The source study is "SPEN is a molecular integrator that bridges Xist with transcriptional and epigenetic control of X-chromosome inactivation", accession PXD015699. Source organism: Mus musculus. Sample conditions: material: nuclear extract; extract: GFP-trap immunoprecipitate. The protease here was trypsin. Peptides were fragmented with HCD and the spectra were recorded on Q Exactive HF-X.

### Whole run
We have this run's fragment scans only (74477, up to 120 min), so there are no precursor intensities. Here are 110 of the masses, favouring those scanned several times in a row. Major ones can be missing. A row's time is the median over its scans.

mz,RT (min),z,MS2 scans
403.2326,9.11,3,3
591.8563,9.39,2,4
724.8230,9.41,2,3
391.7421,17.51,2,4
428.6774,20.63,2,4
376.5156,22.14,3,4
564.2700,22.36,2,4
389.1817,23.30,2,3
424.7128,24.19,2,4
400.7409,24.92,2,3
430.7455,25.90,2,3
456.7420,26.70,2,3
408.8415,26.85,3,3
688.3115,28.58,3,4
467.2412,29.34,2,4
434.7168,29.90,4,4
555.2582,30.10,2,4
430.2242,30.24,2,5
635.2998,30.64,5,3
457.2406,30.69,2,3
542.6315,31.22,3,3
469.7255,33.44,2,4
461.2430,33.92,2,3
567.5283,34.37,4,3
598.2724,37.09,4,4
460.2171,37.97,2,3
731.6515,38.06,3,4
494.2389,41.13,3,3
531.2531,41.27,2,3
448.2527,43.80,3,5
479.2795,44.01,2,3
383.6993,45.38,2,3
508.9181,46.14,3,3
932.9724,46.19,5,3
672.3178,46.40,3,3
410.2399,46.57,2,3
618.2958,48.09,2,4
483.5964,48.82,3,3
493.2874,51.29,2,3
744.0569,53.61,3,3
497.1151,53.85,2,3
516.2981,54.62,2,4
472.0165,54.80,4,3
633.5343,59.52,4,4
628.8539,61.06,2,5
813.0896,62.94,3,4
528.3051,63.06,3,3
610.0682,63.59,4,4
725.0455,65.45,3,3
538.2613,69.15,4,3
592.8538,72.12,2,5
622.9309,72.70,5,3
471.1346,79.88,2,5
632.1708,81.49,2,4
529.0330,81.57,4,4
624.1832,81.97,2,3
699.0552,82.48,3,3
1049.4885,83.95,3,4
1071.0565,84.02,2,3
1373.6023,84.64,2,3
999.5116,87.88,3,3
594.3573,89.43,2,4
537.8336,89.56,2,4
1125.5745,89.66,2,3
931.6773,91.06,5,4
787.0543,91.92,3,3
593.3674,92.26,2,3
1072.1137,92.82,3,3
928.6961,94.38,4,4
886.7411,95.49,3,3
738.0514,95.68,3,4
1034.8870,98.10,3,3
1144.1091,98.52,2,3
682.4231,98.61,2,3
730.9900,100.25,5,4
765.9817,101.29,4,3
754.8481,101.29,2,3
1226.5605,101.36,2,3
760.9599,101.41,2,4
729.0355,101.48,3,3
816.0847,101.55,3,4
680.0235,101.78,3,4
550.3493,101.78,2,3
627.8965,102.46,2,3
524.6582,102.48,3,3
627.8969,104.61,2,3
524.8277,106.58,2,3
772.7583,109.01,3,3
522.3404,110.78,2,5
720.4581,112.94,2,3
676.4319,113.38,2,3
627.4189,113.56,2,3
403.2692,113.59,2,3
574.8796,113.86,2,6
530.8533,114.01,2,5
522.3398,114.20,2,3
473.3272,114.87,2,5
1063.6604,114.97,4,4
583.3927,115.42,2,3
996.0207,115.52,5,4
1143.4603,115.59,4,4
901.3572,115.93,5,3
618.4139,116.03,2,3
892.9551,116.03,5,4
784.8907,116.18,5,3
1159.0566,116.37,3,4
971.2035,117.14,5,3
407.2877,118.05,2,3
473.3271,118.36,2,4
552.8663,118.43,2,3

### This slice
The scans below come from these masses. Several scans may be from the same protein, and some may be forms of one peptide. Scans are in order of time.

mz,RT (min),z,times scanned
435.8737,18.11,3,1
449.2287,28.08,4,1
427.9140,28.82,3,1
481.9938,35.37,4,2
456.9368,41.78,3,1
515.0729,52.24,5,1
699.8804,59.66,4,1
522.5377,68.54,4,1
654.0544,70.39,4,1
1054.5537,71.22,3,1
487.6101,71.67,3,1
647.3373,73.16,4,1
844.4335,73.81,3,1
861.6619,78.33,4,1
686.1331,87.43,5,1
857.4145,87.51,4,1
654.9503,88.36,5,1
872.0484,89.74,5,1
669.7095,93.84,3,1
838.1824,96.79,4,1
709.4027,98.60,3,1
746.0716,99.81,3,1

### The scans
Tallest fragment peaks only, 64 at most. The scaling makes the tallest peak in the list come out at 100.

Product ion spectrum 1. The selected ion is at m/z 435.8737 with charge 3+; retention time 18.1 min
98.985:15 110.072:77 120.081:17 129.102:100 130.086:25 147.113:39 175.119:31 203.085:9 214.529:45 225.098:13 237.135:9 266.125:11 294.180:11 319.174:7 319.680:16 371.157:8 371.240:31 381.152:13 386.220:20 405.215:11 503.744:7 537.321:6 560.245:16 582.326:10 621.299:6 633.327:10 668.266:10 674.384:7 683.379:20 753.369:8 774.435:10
Proposed sequence: HQDATDSKEFK
Assignment confidence: 0.99
Runners-up: none in contention
Fragment annotation:
| m/z | ion |
|---|---|
| 110.072 | H immonium |
| 120.081 | F immonium |
| 129.102 | y1-H2O |
| 130.086 | y1-NH3 |
| 147.113 | y1 |
| 266.125 | b2 |
| 294.180 | y2 |
| 319.680 | y5++ |
| 381.152 | b3 |
| 405.215 | y3-H2O |
| 668.266 | b6 |
| 753.369 | y6 |

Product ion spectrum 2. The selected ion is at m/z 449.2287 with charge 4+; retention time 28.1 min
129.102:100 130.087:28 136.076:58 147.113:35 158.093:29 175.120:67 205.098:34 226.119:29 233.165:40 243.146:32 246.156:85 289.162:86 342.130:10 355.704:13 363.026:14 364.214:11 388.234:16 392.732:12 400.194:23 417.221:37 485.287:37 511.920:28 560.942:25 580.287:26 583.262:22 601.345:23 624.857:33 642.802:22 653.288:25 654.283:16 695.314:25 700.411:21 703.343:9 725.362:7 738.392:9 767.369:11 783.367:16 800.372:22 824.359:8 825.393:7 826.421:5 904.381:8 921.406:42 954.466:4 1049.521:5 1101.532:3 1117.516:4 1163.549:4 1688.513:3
Proposed sequence: IFGANKNKPEDYQGGR
Assignment confidence: 0.99
Runners-up: none in contention
Fragment annotation:
| m/z | ion |
|---|---|
| 136.076 | Y immonium |
| 158.093 | y1-NH3 |
| 175.120 | y1 |
| 205.098 | FG internal |
| 233.165 | a2 |
| 243.146 | b2-H2O |
| 289.162 | y3 |
| 342.130 | PED internal |
| 400.194 | y4-NH3 |
| 417.221 | y4 |
| 485.287 | NKNK internal |
| 511.920 | y14+++ |
| 560.942 | y15+++ |
| 580.287 | y5 |
| 695.314 | y6 |
| 703.343 | y12++ |
| 767.369 | y14++ |
| 824.359 | y7 |
| 904.381 | y8-NH3 |
| 921.406 | y8 |
| 1163.549 | y10 |

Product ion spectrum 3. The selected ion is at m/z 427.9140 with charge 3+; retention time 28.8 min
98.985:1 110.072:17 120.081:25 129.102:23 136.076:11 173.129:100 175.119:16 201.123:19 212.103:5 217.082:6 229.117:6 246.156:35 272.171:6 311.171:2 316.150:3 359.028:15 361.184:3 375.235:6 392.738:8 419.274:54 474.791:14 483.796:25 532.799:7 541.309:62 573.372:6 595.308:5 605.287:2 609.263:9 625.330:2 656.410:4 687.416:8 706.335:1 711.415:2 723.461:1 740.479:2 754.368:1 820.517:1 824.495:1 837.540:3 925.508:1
Proposed sequence: SLDEPALKRPR
Assignment confidence: 0.99
Runners-up: none in contention
Fragment annotation:
| m/z | ion |
|---|---|
| 173.129 | a2 |
| 175.119 | y1 |
| 201.123 | b2 |
| 229.117 | LD internal |
| 272.171 | y2 |
| 316.150 | b3 |
| 419.274 | y7++ |
| 474.791 | y8-H2O++ |
| 483.796 | y8++ |
| 532.799 | y9-NH3++ |
| 541.309 | y9++ |
| 723.461 | y6-NH3 |
| 820.517 | y7-NH3 |
| 837.540 | y7 |

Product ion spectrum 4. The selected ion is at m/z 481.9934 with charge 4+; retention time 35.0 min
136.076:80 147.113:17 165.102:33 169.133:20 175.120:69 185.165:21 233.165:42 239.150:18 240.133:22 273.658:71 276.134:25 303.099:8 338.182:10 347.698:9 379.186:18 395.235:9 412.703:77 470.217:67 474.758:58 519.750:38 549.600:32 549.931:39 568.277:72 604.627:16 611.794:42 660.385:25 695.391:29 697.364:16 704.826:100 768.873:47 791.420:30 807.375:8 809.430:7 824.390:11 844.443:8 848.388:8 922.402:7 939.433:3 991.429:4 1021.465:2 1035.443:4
Proposed sequence: IFQKGESPVDYDGGRTR
Assignment confidence: 0.99
Runners-up: none in contention
Fragment annotation:
| m/z | ion |
|---|---|
| 136.076 | Y immonium |
| 175.120 | y1 |
| 233.165 | a2 |
| 273.658 | y5++ |
| 276.134 | FQ internal |
| 379.186 | y10+++ |
| 412.703 | y7++ |
| 470.217 | y8++ |
| 519.750 | y9++ |
| 568.277 | y10++ |
| 604.627 | y16+++ |
| 611.794 | y11++ |
| 704.826 | y13++ |
| 768.873 | y14++ |
| 807.375 | y7-NH3 |
| 922.402 | y8-NH3 |
| 939.433 | y8 |
| 1021.465 | y9-NH3 |

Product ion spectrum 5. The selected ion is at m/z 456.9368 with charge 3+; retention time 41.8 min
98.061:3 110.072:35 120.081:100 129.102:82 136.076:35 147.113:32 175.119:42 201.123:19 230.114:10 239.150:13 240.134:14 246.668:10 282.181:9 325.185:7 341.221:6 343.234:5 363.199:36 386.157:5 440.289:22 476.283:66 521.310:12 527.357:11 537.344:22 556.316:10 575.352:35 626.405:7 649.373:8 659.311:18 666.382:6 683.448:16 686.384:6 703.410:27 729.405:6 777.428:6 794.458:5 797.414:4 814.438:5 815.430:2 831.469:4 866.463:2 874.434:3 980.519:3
Proposed sequence: QKPALQQVLSTR
Assignment confidence: 0.99
Runners-up: none in contention
Fragment annotation:
| m/z | ion |
|---|---|
| 120.081 | b2-H2O++ |
| 175.119 | y1 |
| 201.123 | LS internal |
| 239.150 | b2-H2O |
| 240.134 | b2-NH3 |
| 282.181 | PAL internal |
| 325.185 | b6-NH3++ |
| 341.221 | QVL internal |
| 363.199 | y3 |
| 476.283 | y4 |
| 521.310 | b5-NH3 |
| 575.352 | y5 |
| 649.373 | b6-NH3 |
| 686.384 | y6-NH3 |
| 703.410 | y6 |
| 777.428 | b7-NH3 |
| 794.458 | b7 |
| 814.438 | y7-NH3 |
| 831.469 | y7 |

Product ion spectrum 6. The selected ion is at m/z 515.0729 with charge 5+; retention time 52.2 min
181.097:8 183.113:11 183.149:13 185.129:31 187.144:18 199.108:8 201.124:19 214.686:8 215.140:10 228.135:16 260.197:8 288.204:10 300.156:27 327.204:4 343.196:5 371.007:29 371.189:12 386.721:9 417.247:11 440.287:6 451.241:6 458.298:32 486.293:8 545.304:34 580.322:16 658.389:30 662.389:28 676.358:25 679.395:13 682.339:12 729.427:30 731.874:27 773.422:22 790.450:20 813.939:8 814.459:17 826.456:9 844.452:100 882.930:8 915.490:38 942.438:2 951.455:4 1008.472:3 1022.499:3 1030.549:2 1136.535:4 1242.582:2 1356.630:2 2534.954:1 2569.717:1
Proposed sequence: VGAVNADKHQSLGGQYGVQGFPTIK
Assignment confidence: 0.90
Runners-up: none in contention
Fragment annotation:
| m/z | ion |
|---|---|
| 228.135 | b3 |
| 260.197 | y2 |
| 327.204 | b4 |
| 386.721 | y7-H2O++ |
| 440.287 | y4-H2O |
| 458.298 | y4 |
| 662.389 | y6 |
| 676.358 | y13++ |
| 731.874 | b15++ |
| 773.422 | y7-NH3 |
| 790.450 | y7 |
| 882.930 | b18-NH3++ |

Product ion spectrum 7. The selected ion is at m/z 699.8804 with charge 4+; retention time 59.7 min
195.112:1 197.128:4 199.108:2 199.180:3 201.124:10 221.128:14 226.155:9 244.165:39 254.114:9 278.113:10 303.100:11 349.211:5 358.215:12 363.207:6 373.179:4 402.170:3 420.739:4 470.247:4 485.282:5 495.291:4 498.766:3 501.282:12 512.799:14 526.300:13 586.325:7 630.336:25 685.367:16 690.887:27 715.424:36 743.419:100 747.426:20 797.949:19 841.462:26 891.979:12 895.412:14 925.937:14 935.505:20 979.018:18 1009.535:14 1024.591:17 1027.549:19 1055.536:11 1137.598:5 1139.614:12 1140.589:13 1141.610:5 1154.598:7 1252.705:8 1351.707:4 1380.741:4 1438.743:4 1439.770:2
Proposed sequence: FGRAPTLPSSTSTLQLDGLTRAPGQPK
Assignment confidence: 0.99
Runners-up: none in contention
Fragment annotation:
| m/z | ion |
|---|---|
| 199.108 | PT internal |
| 226.155 | y2-H2O |
| 244.165 | y2 |
| 363.207 | b7-H2O++ |
| 420.739 | b8++ |
| 498.766 | b10-H2O++ |
| 512.799 | y10++ |
| 526.300 | y5 |
| 630.336 | b6 |
| 685.367 | y20+++ |
| 690.887 | y13++ |
| 715.424 | a7 |
| 743.419 | b7 |
| 747.426 | y14++ |
| 797.949 | y15++ |
| 841.462 | y16++ |
| 891.979 | y17++ |
| 935.505 | y18++ |
| 979.018 | y19++ |
| 1024.591 | y10 |
| 1027.549 | y20++ |
| 1139.614 | y11 |
| 1252.705 | y12 |
| 1380.741 | y13 |

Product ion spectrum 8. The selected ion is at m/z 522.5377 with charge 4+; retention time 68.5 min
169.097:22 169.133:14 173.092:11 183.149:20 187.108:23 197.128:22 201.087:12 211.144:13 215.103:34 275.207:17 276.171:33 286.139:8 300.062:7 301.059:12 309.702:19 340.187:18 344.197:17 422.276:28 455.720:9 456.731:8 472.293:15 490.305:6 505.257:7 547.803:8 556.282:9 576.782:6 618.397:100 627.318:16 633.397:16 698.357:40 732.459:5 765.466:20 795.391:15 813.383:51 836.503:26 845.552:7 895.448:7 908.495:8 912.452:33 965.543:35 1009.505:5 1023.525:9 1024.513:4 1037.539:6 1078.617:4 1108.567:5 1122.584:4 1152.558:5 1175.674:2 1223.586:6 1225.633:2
Proposed sequence: VDAANRLGDPLEAFPVFKK
Assignment confidence: 0.99
Runners-up: none in contention
Fragment annotation:
| m/z | ion |
|---|---|
| 169.133 | PV-CO internal |
| 173.092 | EA-CO internal |
| 183.149 | PL-CO internal |
| 187.108 | a2 |
| 197.128 | PV internal |
| 201.087 | EA internal |
| 211.144 | PL internal |
| 215.103 | b2 |
| 275.207 | y2 |
| 276.171 | FK internal |
| 286.139 | b3 |
| 309.702 | y5++ |
| 340.187 | PLE internal |
| 344.197 | FPV internal |
| 422.276 | y3 |
| 456.731 | b9++ |
| 472.293 | PVFK internal |
| 505.257 | b10++ |
| 618.397 | y5 |
| 627.318 | b6 |
| 765.466 | y6 |
| 836.503 | y7 |
| 912.452 | b9 |
| 965.543 | y8 |
| 1009.505 | b10 |
| 1122.584 | b11 |
| 1175.674 | y10 |

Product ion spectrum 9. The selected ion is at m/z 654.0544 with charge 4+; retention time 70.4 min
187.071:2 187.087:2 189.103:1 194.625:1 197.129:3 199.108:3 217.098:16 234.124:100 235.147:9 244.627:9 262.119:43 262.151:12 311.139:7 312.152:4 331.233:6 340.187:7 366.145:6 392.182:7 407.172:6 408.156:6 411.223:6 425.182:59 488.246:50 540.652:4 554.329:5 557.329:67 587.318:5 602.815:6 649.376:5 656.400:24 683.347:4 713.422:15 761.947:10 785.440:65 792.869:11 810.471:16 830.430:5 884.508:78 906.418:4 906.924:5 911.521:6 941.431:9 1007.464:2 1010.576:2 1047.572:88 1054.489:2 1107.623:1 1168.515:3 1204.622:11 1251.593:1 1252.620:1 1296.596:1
Proposed sequence: YFIHYSGWNKNWDEWVPESR
Assignment confidence: 0.90
Runners-up: none in contention
Fragment annotation:
| m/z | ion |
|---|---|
| 244.627 | y4++ |
| 262.151 | y2 |
| 311.139 | b2 |
| 488.246 | y4 |
| 587.318 | y5 |
| 1054.489 | b8 |
| 1168.515 | b9 |
| 1296.596 | b10 |
Probable co-eluting peptide: NFYVEVPELAK [z=2] - b2 262.119, y3 331.233, b3 425.182, y5 557.329, y6 656.400, y7 785.440, y8 884.508, y9 1047.572

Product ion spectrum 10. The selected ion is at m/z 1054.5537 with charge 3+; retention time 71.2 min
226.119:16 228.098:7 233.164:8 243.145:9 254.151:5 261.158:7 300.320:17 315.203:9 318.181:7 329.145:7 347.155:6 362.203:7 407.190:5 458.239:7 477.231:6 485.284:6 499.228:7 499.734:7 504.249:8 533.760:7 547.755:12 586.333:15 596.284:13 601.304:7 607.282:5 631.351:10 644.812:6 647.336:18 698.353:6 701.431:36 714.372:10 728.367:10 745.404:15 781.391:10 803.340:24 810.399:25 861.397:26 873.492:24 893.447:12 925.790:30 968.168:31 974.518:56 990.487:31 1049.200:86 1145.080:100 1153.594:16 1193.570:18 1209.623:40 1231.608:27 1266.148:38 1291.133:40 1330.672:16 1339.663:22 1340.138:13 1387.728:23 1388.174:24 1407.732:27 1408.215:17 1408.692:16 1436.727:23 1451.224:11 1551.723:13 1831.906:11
Proposed sequence: IFGANKNKPEDYQGGRTGEAIVDAALSALR
Assignment confidence: 0.90
Runners-up: none in contention
Fragment annotation:
| m/z | ion |
|---|---|
| 233.164 | a2 |
| 243.145 | b2-H2O |
| 261.158 | b2 |
| 318.181 | b3 |
| 485.284 | NKNK internal |
| 631.351 | b6 |
| 701.431 | y7 |
| 728.367 | b7-NH3 |
| 745.404 | b7 |
| 810.399 | b15++ |
| 873.492 | b8 |
| 974.518 | y19++ |
| 1145.080 | y22++ |
| 1266.148 | y24++ |
| 1451.224 | y28++ |

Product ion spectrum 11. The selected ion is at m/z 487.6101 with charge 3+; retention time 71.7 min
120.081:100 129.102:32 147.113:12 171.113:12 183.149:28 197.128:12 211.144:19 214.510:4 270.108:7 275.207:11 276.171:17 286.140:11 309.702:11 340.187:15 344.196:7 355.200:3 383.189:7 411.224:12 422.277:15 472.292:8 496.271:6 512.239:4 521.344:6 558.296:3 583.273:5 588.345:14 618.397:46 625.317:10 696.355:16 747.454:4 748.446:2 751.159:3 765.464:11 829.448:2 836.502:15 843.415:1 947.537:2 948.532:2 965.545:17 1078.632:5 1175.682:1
Relative to scan 8, the neutral mass is about 626.31 Da lighter. Shared peaks include that scan's y2, y3, y5, y5++, y6, y7, y8 and y10. Moved by the same mass: scan 8's b9 to 286.140 (b3 here), b10 to 383.189 (b4 here), b11 to 496.271 (b5 here).
Proposed sequence: LGDPLEAFPVFKK
Assignment confidence: 0.99
Runners-up: none in contention
Fragment annotation:
| m/z | ion |
|---|---|
| 120.081 | F immonium |
| 129.102 | y1-H2O |
| 147.113 | y1 |
| 171.113 | b2 |
| 183.149 | PL-CO internal |
| 197.128 | PV internal |
| 211.144 | PL internal |
| 270.108 | GDP internal |
| 275.207 | y2 |
| 276.171 | FK internal |
| 286.140 | b3 |
| 309.702 | y5++ |
| 340.187 | PLE internal |
| 344.196 | FPV internal |
| 355.200 | a4 |
| 383.189 | b4 |
| 411.224 | PLEA internal |
| 422.277 | y3 |
| 472.292 | PVFK internal |
| 496.271 | b5 |
| 521.344 | y4 |
| 558.296 | PLEAF internal |
| 588.345 | y10++ |
| 618.397 | y5 |
| 625.317 | b6 |
| 696.355 | b7 |
| 748.446 | y6-NH3 |
| 765.464 | y6 |
| 836.502 | y7 |
| 947.537 | y8-H2O |
| 965.545 | y8 |
| 1078.632 | y9 |
| 1175.682 | y10 |

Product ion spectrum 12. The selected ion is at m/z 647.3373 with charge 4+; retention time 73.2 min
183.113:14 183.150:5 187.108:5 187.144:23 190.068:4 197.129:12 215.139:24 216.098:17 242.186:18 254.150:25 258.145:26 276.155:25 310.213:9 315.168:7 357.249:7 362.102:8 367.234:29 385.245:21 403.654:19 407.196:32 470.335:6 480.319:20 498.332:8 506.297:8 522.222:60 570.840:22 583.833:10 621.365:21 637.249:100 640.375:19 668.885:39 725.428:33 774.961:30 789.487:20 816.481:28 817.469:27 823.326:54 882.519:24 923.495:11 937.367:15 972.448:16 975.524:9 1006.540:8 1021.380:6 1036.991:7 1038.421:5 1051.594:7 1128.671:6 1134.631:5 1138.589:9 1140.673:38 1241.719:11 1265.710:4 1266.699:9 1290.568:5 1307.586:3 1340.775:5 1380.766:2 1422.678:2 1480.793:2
Proposed sequence: GILTLK[Methyl]YPIEHGIVTNWDDMEK
Assignment confidence: 0.85
Runners-up: GILTLKYPIE[Methyl]HGIVTNWDDMEK 0.05
Positional isomers that this scan does not fully resolve.
Fragment annotation (top candidate):
| m/z | ion |
|---|---|
| 187.144 | LT-CO internal |
| 197.129 | LT-H2O internal |
| 215.139 | LT internal |
| 216.098 | TN internal |
| 258.145 | y2-H2O |
| 276.155 | y2 |
| 315.168 | VTN internal |
| 357.249 | a4 |
| 362.102 | DDM internal |
| 367.234 | b4-H2O |
| 385.245 | b4 |
| 403.654 | y6-NH3++ |
| 407.196 | y3 |
| 470.335 | a5 |
| 480.319 | b5-H2O |
| 498.332 | b5 |
| 522.222 | y4 |
| 637.249 | y5 |
| 640.375 | b11++ |
| 668.885 | b12++ |
| 725.428 | b13++ |
| 774.961 | b14++ |
| 816.481 | b15-H2O++ |
| 823.326 | y6 |
| 937.367 | y7 |
| 1038.421 | y8 |
| 1290.568 | y11-NH3 |
| 1307.586 | y11 |

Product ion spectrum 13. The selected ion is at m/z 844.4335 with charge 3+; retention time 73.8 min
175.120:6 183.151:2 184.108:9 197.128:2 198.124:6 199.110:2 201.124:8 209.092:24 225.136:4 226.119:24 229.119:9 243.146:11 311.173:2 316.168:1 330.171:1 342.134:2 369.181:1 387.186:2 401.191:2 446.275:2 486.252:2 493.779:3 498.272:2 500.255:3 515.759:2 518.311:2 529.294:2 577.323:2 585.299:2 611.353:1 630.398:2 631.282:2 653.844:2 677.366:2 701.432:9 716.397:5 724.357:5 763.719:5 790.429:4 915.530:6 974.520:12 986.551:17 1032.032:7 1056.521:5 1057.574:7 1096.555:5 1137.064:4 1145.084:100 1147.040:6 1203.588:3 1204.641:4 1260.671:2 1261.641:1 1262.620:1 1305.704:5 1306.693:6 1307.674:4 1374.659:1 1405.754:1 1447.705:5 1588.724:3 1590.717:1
Compared with scan 10, the neutral mass is about 630.36 Da lighter. Shared peaks include that scan's y7, y19++ and y22++.
Proposed sequence: NKPEDYQGGRTGEAIVDAALSALR
Assignment confidence: 0.90
Runners-up: none in contention
Fragment annotation:
| m/z | ion |
|---|---|
| 175.120 | y1 |
| 201.124 | LS internal |
| 225.136 | b2-H2O |
| 226.119 | b2-NH3 |
| 243.146 | b2 |
| 342.134 | PED internal |
| 446.275 | y4 |
| 630.398 | y6 |
| 701.432 | y7 |
| 763.719 | y22+++ |
| 915.530 | y9 |
| 974.520 | y19++ |
| 1032.032 | y20++ |
| 1096.555 | y21++ |
| 1145.084 | y22++ |
Probable co-eluting peptide: VETGVLKPGM[Oxidation]VVTFAPVNVTTEVK [z=3] - b2 229.119, b4 387.186, y5 577.323, y7 790.429, y9 986.551, y12 1305.704

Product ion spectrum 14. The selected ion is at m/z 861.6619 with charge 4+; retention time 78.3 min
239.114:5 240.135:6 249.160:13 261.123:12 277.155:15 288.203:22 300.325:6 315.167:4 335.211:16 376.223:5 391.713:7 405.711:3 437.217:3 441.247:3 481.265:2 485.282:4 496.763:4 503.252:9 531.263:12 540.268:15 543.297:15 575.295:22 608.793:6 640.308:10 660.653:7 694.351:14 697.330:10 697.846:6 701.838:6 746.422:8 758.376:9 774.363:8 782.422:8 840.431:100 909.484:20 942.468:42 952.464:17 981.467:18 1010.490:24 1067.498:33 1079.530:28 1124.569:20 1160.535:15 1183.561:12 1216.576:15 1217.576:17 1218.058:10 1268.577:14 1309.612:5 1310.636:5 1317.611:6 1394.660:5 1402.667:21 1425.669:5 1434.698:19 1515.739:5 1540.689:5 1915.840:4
Proposed sequence: YPIEHGIVTNWDDMEKIWHHTFYNELR
Assignment confidence: 0.98
Runners-up: none in contention
Fragment annotation:
| m/z | ion |
|---|---|
| 239.114 | HT internal |
| 261.123 | b2 |
| 288.203 | y2 |
| 315.167 | VTN internal |
| 405.711 | b7++ |
| 437.217 | IEHG internal |
| 496.763 | b9-H2O++ |
| 503.252 | b4 |
| 531.263 | y8-H2O++ |
| 540.268 | y8++ |
| 608.793 | y9++ |
| 640.308 | b5 |
| 694.351 | y5 |
| 697.330 | b6 |
| 701.838 | y10++ |
| 758.376 | y11++ |
| 909.484 | b8 |
| 942.468 | y7 |
| 952.464 | y14++ |
| 1067.498 | y16++ |
| 1079.530 | y8 |
| 1124.569 | b10 |
| 1160.535 | y17++ |
| 1216.576 | y9 |
| 1217.576 | y9 isotope |
| 1310.636 | b11 |
| 1317.611 | y20++ |
| 1402.667 | y10 |
| 1425.669 | b12 |
| 1515.739 | y11 |
| 1540.689 | b13 |

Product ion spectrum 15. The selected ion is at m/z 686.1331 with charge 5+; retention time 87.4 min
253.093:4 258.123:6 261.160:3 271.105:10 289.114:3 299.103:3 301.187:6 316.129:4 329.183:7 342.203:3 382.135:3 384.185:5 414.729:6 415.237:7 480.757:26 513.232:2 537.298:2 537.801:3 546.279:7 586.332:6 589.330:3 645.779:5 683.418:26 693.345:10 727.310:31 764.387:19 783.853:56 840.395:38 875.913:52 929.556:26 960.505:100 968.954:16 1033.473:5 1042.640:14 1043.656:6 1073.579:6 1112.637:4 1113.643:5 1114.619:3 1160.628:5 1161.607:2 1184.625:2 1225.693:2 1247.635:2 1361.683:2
Proposed sequence: REEMTDDRAWYLIAWENSSIPVAFSHFR
Assignment confidence: 0.99
Runners-up: none in contention
Fragment annotation:
| m/z | ion |
|---|---|
| 258.123 | AW internal |
| 271.105 | NSS-H2O internal |
| 289.114 | NSS internal |
| 316.129 | WE internal |
| 415.237 | PVAF internal |
| 480.757 | y8++ |
| 537.298 | y9++ |
| 537.801 | y9++ isotope |
| 546.279 | y4 |
| 645.779 | b10++ |
| 693.345 | y5 |
| 727.310 | b11++ |
| 764.387 | y6 |
| 783.853 | b12++ |
| 840.395 | b13++ |
| 875.913 | b14++ |
| 960.505 | y8 |
| 968.954 | b15++ |
| 1033.473 | b16++ |
| 1073.579 | y9 |
| 1160.628 | y10 |
| 1361.683 | y12 |

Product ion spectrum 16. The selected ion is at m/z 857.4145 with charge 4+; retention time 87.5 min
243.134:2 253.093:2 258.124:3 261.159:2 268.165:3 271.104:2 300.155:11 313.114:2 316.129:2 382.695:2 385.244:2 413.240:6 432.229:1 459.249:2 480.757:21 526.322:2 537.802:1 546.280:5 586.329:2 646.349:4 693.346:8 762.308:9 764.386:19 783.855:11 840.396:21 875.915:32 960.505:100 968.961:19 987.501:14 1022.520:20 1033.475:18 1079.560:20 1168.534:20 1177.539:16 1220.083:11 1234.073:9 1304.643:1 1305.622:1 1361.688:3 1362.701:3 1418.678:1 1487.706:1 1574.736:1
The same neutral mass as scan 15, at another charge and at about the same time. The peaks in common include that scan's b15++, b16++, y4, y5, y6, y8, y8++ and y12.
Proposed sequence: REEMTDDRAWYLIAWENSSIPVAFSHFR
Assignment confidence: 0.99
Runners-up: none in contention
Fragment annotation:
| m/z | ion |
|---|---|
| 258.124 | AW internal |
| 268.165 | PVA internal |
| 316.129 | WE internal |
| 382.695 | y6++ |
| 432.229 | y7++ |
| 459.249 | y3 |
| 480.757 | y8++ |
| 546.280 | y4 |
| 693.346 | y5 |
| 762.308 | b6 |
| 764.386 | y6 |
| 783.855 | b12++ |
| 840.396 | b13++ |
| 875.915 | b14++ |
| 960.505 | y8 |
| 968.961 | b15++ |
| 1033.475 | b16++ |
| 1168.534 | b19-H2O++ |
| 1177.539 | b19++ |
| 1234.073 | b20++ |
| 1361.688 | y12 |
| 1362.701 | y12 isotope |

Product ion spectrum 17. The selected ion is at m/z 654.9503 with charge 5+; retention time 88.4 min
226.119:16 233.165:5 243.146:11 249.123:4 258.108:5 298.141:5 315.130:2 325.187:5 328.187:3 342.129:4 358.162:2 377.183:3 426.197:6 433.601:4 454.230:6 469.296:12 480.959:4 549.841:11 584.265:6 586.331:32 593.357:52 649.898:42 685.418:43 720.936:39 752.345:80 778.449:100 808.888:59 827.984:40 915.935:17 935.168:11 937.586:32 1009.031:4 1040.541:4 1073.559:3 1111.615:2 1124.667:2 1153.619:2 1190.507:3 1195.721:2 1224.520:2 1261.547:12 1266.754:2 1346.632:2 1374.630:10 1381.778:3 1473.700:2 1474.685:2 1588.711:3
Proposed sequence: NKPEDYQGGRTGEAIVDAALSALRQLVKDR
Assignment confidence: 0.90
Runners-up: none in contention
Fragment annotation:
| m/z | ion |
|---|---|
| 226.119 | b2-NH3 |
| 243.146 | b2 |
| 258.108 | GEA internal |
| 328.187 | IVD internal |
| 342.129 | PED internal |
| 433.601 | y11+++ |
| 480.959 | y13+++ |
| 549.841 | y9++ |
| 584.265 | b5 |
| 593.357 | y10++ |
| 649.898 | y11++ |
| 685.418 | y12++ |
| 720.936 | y13++ |
| 752.345 | b14++ |
| 778.449 | y14++ |
| 808.888 | b15++ |
| 827.984 | y15++ |
| 915.935 | b17++ |

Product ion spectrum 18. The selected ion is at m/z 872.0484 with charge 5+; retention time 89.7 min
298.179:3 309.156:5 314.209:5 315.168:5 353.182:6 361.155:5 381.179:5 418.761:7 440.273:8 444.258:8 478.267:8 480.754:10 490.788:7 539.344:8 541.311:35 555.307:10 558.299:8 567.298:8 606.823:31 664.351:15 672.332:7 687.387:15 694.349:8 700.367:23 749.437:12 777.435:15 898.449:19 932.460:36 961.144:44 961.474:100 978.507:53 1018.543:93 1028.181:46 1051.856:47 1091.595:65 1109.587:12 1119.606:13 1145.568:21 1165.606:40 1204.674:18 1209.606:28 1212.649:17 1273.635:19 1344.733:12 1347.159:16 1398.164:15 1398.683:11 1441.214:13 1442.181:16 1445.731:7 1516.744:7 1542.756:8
Proposed sequence: KYSVWIGGSILASLSTFQQMWISKQEYDESGPSIVHRK
Assignment confidence: 0.90
Runners-up: none in contention
Fragment annotation:
| m/z | ion |
|---|---|
| 298.179 | PSI internal |
| 314.209 | SIL internal |
| 315.168 | IGGS internal |
| 418.761 | y7++ |
| 440.273 | y3 |
| 478.267 | b4 |
| 480.754 | b9-H2O++ |
| 490.788 | y9++ |
| 539.344 | y4 |
| 555.307 | y10++ |
| 664.351 | b5 |
| 694.349 | y12++ |
| 749.437 | a6 |
| 777.435 | b6 |
| 898.449 | y22+++ |
| 961.144 | y24+++ |
| 961.474 | b9-NH3 |
| 978.507 | b9 |
| 1091.595 | b10 |
| 1145.568 | y19++ |
| 1204.674 | b11 |
| 1209.606 | y20++ |
| 1273.635 | y21++ |
| 1344.733 | b13-H2O |
| 1347.159 | y22++ |
| 1441.214 | y24++ |
| 1516.744 | y13 |

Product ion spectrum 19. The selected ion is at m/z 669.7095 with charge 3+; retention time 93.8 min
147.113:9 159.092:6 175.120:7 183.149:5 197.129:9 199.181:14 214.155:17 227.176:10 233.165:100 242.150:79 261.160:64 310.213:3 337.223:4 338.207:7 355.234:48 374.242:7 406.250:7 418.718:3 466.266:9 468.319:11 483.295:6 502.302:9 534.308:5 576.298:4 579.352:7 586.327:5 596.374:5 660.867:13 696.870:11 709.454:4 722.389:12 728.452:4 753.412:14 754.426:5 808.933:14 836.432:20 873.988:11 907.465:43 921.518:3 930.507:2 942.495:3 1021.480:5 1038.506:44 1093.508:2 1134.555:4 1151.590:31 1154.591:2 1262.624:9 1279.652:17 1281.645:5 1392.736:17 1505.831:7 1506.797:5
Proposed sequence: FLIQILQLMANSTQMKK
Assignment confidence: 0.99
Runners-up: none in contention
Fragment annotation:
| m/z | ion |
|---|---|
| 147.113 | y1 |
| 199.181 | LI-CO internal |
| 214.155 | IQ-CO internal |
| 227.176 | LI internal |
| 233.165 | a2 |
| 242.150 | IQ internal |
| 261.160 | b2 |
| 355.234 | LIQ internal |
| 374.242 | b3 |
| 406.250 | y3 |
| 418.718 | y7++ |
| 468.319 | LIQI internal |
| 483.295 | QILQ internal |
| 502.302 | b4 |
| 534.308 | y4 |
| 576.298 | y10++ |
| 696.870 | y12++ |
| 722.389 | y6 |
| 753.412 | y13++ |
| 808.933 | y14-NH3++ |
| 836.432 | y7 |
| 873.988 | y15++ |
| 907.465 | y8 |
| 921.518 | y16-H2O++ |
| 1021.480 | y9-NH3 |
| 1038.506 | y9 |
| 1134.555 | y10-NH3 |
| 1151.590 | y10 |
| 1262.624 | y11-NH3 |
| 1279.652 | y11 |
| 1392.736 | y12 |
| 1505.831 | y13 |

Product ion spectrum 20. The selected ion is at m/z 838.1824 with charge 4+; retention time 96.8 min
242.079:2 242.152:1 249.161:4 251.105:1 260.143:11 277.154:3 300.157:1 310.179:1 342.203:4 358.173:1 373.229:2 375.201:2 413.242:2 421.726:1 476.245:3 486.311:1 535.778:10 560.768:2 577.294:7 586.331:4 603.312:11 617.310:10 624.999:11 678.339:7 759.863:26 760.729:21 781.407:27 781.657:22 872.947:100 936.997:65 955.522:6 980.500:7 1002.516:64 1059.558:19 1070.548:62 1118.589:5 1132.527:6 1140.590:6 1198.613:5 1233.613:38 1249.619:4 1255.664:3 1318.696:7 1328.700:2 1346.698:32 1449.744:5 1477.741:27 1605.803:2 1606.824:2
Proposed sequence: LDLAGRDLTDYLMKILTERGYSFTTTAER
Assignment confidence: 0.99
Runners-up: none in contention
Fragment annotation:
| m/z | ion |
|---|---|
| 242.152 | LAG internal |
| 249.161 | YL-CO internal |
| 251.105 | YS internal |
| 260.143 | MK internal |
| 277.154 | YL internal |
| 300.157 | DLA internal |
| 342.203 | b3 |
| 358.173 | y3-NH3 |
| 373.229 | LMK internal |
| 375.201 | y3 |
| 413.242 | b4 |
| 476.245 | y4 |
| 486.311 | LMKI internal |
| 535.778 | b10++ |
| 577.294 | y5 |
| 617.310 | b11++ |
| 624.999 | y16+++ |
| 678.339 | y6 |
| 759.863 | y13++ |
| 760.729 | y19+++ |
| 872.947 | y15++ |
| 936.997 | y16++ |
| 955.522 | b9 |
| 1002.516 | y17++ |
| 1070.548 | b10 |
| 1132.527 | y10 |
| 1140.590 | y19++ |
| 1233.613 | b11 |
| 1318.696 | a12 |
| 1346.698 | b12 |
| 1449.744 | a13 |
| 1477.741 | b13 |

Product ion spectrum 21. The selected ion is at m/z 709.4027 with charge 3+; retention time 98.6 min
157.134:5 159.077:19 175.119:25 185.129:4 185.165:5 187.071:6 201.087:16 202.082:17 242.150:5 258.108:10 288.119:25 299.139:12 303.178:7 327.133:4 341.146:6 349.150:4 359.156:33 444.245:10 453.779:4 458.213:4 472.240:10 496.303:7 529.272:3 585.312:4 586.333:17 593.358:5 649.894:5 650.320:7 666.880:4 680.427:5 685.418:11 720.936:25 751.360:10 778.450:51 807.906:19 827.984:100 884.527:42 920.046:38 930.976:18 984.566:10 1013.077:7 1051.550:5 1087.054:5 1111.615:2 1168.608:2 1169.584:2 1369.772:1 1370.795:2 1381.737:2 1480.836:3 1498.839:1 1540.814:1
Relative to scan 17, this peptide measures about 1144.53 Da lighter. Recurring here: that scan's y10++, y11++, y12++, y13++, y14++ and y15++.
Proposed sequence: TGEAIVDAALSALRQLVKDR
Assignment confidence: 0.99
Runners-up: none in contention
Fragment annotation:
| m/z | ion |
|---|---|
| 157.134 | AI-CO internal |
| 159.077 | b2 |
| 175.119 | y1 |
| 185.129 | AI internal |
| 187.071 | GE internal |
| 201.087 | EA internal |
| 242.150 | QL internal |
| 258.108 | GEA internal |
| 288.119 | b3 |
| 341.146 | b4-H2O |
| 359.156 | b4 |
| 444.245 | a5 |
| 472.240 | b5 |
| 593.358 | y10++ |
| 649.894 | y11++ |
| 685.418 | y12++ |
| 720.936 | y13++ |
| 778.450 | y14++ |
| 827.984 | y15++ |
| 884.527 | y16++ |
| 920.046 | y17++ |
| 984.566 | y18++ |
| 1013.077 | y19++ |

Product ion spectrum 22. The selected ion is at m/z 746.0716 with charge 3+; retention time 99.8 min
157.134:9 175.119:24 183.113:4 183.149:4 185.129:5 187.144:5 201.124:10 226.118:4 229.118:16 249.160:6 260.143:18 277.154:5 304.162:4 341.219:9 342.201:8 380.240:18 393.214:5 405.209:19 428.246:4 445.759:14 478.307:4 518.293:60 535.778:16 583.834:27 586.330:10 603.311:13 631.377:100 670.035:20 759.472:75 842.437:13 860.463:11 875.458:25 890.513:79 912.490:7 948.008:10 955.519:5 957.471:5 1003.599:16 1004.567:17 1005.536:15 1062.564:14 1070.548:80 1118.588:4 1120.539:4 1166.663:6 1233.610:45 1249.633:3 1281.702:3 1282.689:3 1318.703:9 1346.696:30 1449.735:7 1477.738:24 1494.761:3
Against scan 20, this peptide measures about 1113.51 Da lighter. The peaks in common include scan 20's b3, b9, b10, b10++, b11, b12 and b13. Moved by the same mass, divided by the ion's charge: scan 20's y16++ to 380.240 (y6++ here), y17++ to 445.759 (y7++ here), y19++ to 583.834 (y9++ here).
Proposed sequence: LDLAGRDLTDYLMKILTER
Assignment confidence: 0.98
Runners-up: none in contention
Fragment annotation:
| m/z | ion |
|---|---|
| 157.134 | LA-CO internal |
| 175.119 | y1 |
| 185.129 | LA internal |
| 201.124 | a2 |
| 229.118 | b2 |
| 249.160 | YL-CO internal |
| 260.143 | MK internal |
| 277.154 | YL internal |
| 304.162 | y2 |
| 342.201 | b3 |
| 380.240 | y6++ |
| 405.209 | y3 |
| 445.759 | y7++ |
| 518.293 | y4 |
| 535.778 | b10++ |
| 583.834 | y9++ |
| 631.377 | y5 |
| 670.035 | y17+++ |
| 759.472 | y6 |
| 875.458 | y14-NH3++ |
| 890.513 | y7 |
| 912.490 | y15++ |
| 948.008 | y16++ |
| 955.519 | b9 |
| 1003.599 | y8 |
| 1070.548 | b10 |
| 1166.663 | y9 |
| 1233.610 | b11 |
| 1318.703 | a12 |
| 1346.696 | b12 |
| 1449.735 | a13 |
| 1477.738 | b13 |

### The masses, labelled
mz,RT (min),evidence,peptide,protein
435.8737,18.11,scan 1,HQDATDSKEFK,Epc1
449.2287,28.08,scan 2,IFGANKNKPEDYQGGR,Pdia6
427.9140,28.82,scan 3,SLDEPALKRPR,Med16
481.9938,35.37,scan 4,IFQKGESPVDYDGGRTR,Pdia6
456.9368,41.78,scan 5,QKPALQQVLSTR,Med16
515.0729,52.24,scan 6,VGAVNADKHQSLGGQYGVQGFPTIK,Pdia6
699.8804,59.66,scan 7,FGRAPTLPSSTSTLQLDGLTRAPGQPK,Med16
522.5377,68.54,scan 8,VDAANRLGDPLEAFPVFKK,Naa40
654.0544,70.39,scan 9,YFIHYSGWNKNWDEWVPESR,Morf4l1 (or a close relative)
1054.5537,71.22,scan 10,IFGANKNKPEDYQGGRTGEAIVDAALSALR,Pdia6
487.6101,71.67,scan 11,LGDPLEAFPVFKK,Naa40
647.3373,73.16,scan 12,GILTLK[Methyl]YPIEHGIVTNWDDMEK (site uncertain),Actg1 (or a close relative)
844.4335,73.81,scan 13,NKPEDYQGGRTGEAIVDAALSALR,Pdia6
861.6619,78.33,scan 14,YPIEHGIVTNWDDMEKIWHHTFYNELR,Actg1 (or a close relative)
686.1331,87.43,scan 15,REEMTDDRAWYLIAWENSSIPVAFSHFR,Naa40
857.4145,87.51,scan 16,REEMTDDRAWYLIAWENSSIPVAFSHFR,Naa40
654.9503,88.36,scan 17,NKPEDYQGGRTGEAIVDAALSALRQLVKDR,Pdia6
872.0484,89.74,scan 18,KYSVWIGGSILASLSTFQQMWISKQEYDESGPSIVHRK,Actg1 (or a close relative)
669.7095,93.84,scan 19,FLIQILQLMANSTQMKK,Naa40
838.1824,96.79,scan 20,LDLAGRDLTDYLMKILTERGYSFTTTAER,Actg1 (or a close relative)
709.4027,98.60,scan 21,TGEAIVDAALSALRQLVKDR,Pdia6
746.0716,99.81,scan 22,LDLAGRDLTDYLMKILTER,Actg1 (or a close relative)

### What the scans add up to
- Scans 2, 4, 6, 10, 13, 17 and 21: 7 peptides of Protein disulfide-isomerase A6 (Pdia6, Q922R8). These scans cover residues 78-138 and 242-258 of its 440 residues.
- Scans 3, 5 and 7: 3 peptides of Mediator of RNA polymerase II transcription subunit 16 (Med16, Q6PGF3). These scans cover residues 400-410, 501-512 and 739-765 of its 828 residues.
- Scans 8, 11, 15, 16 and 19: 4 peptides of N-alpha-acetyltransferase 40 (Naa40, Q8VE10). These scans cover residues 29-47, 98-125 and 154-170 of its 237 residues.
- Scans 12, 14, 18, 20 and 22: 5 peptides of Actin, cytoplasmic 2 (Actg1, P63260). These scans cover residues 63-95, 178-206 and 336-373 of its 375 residues. Each could also come from a close relative.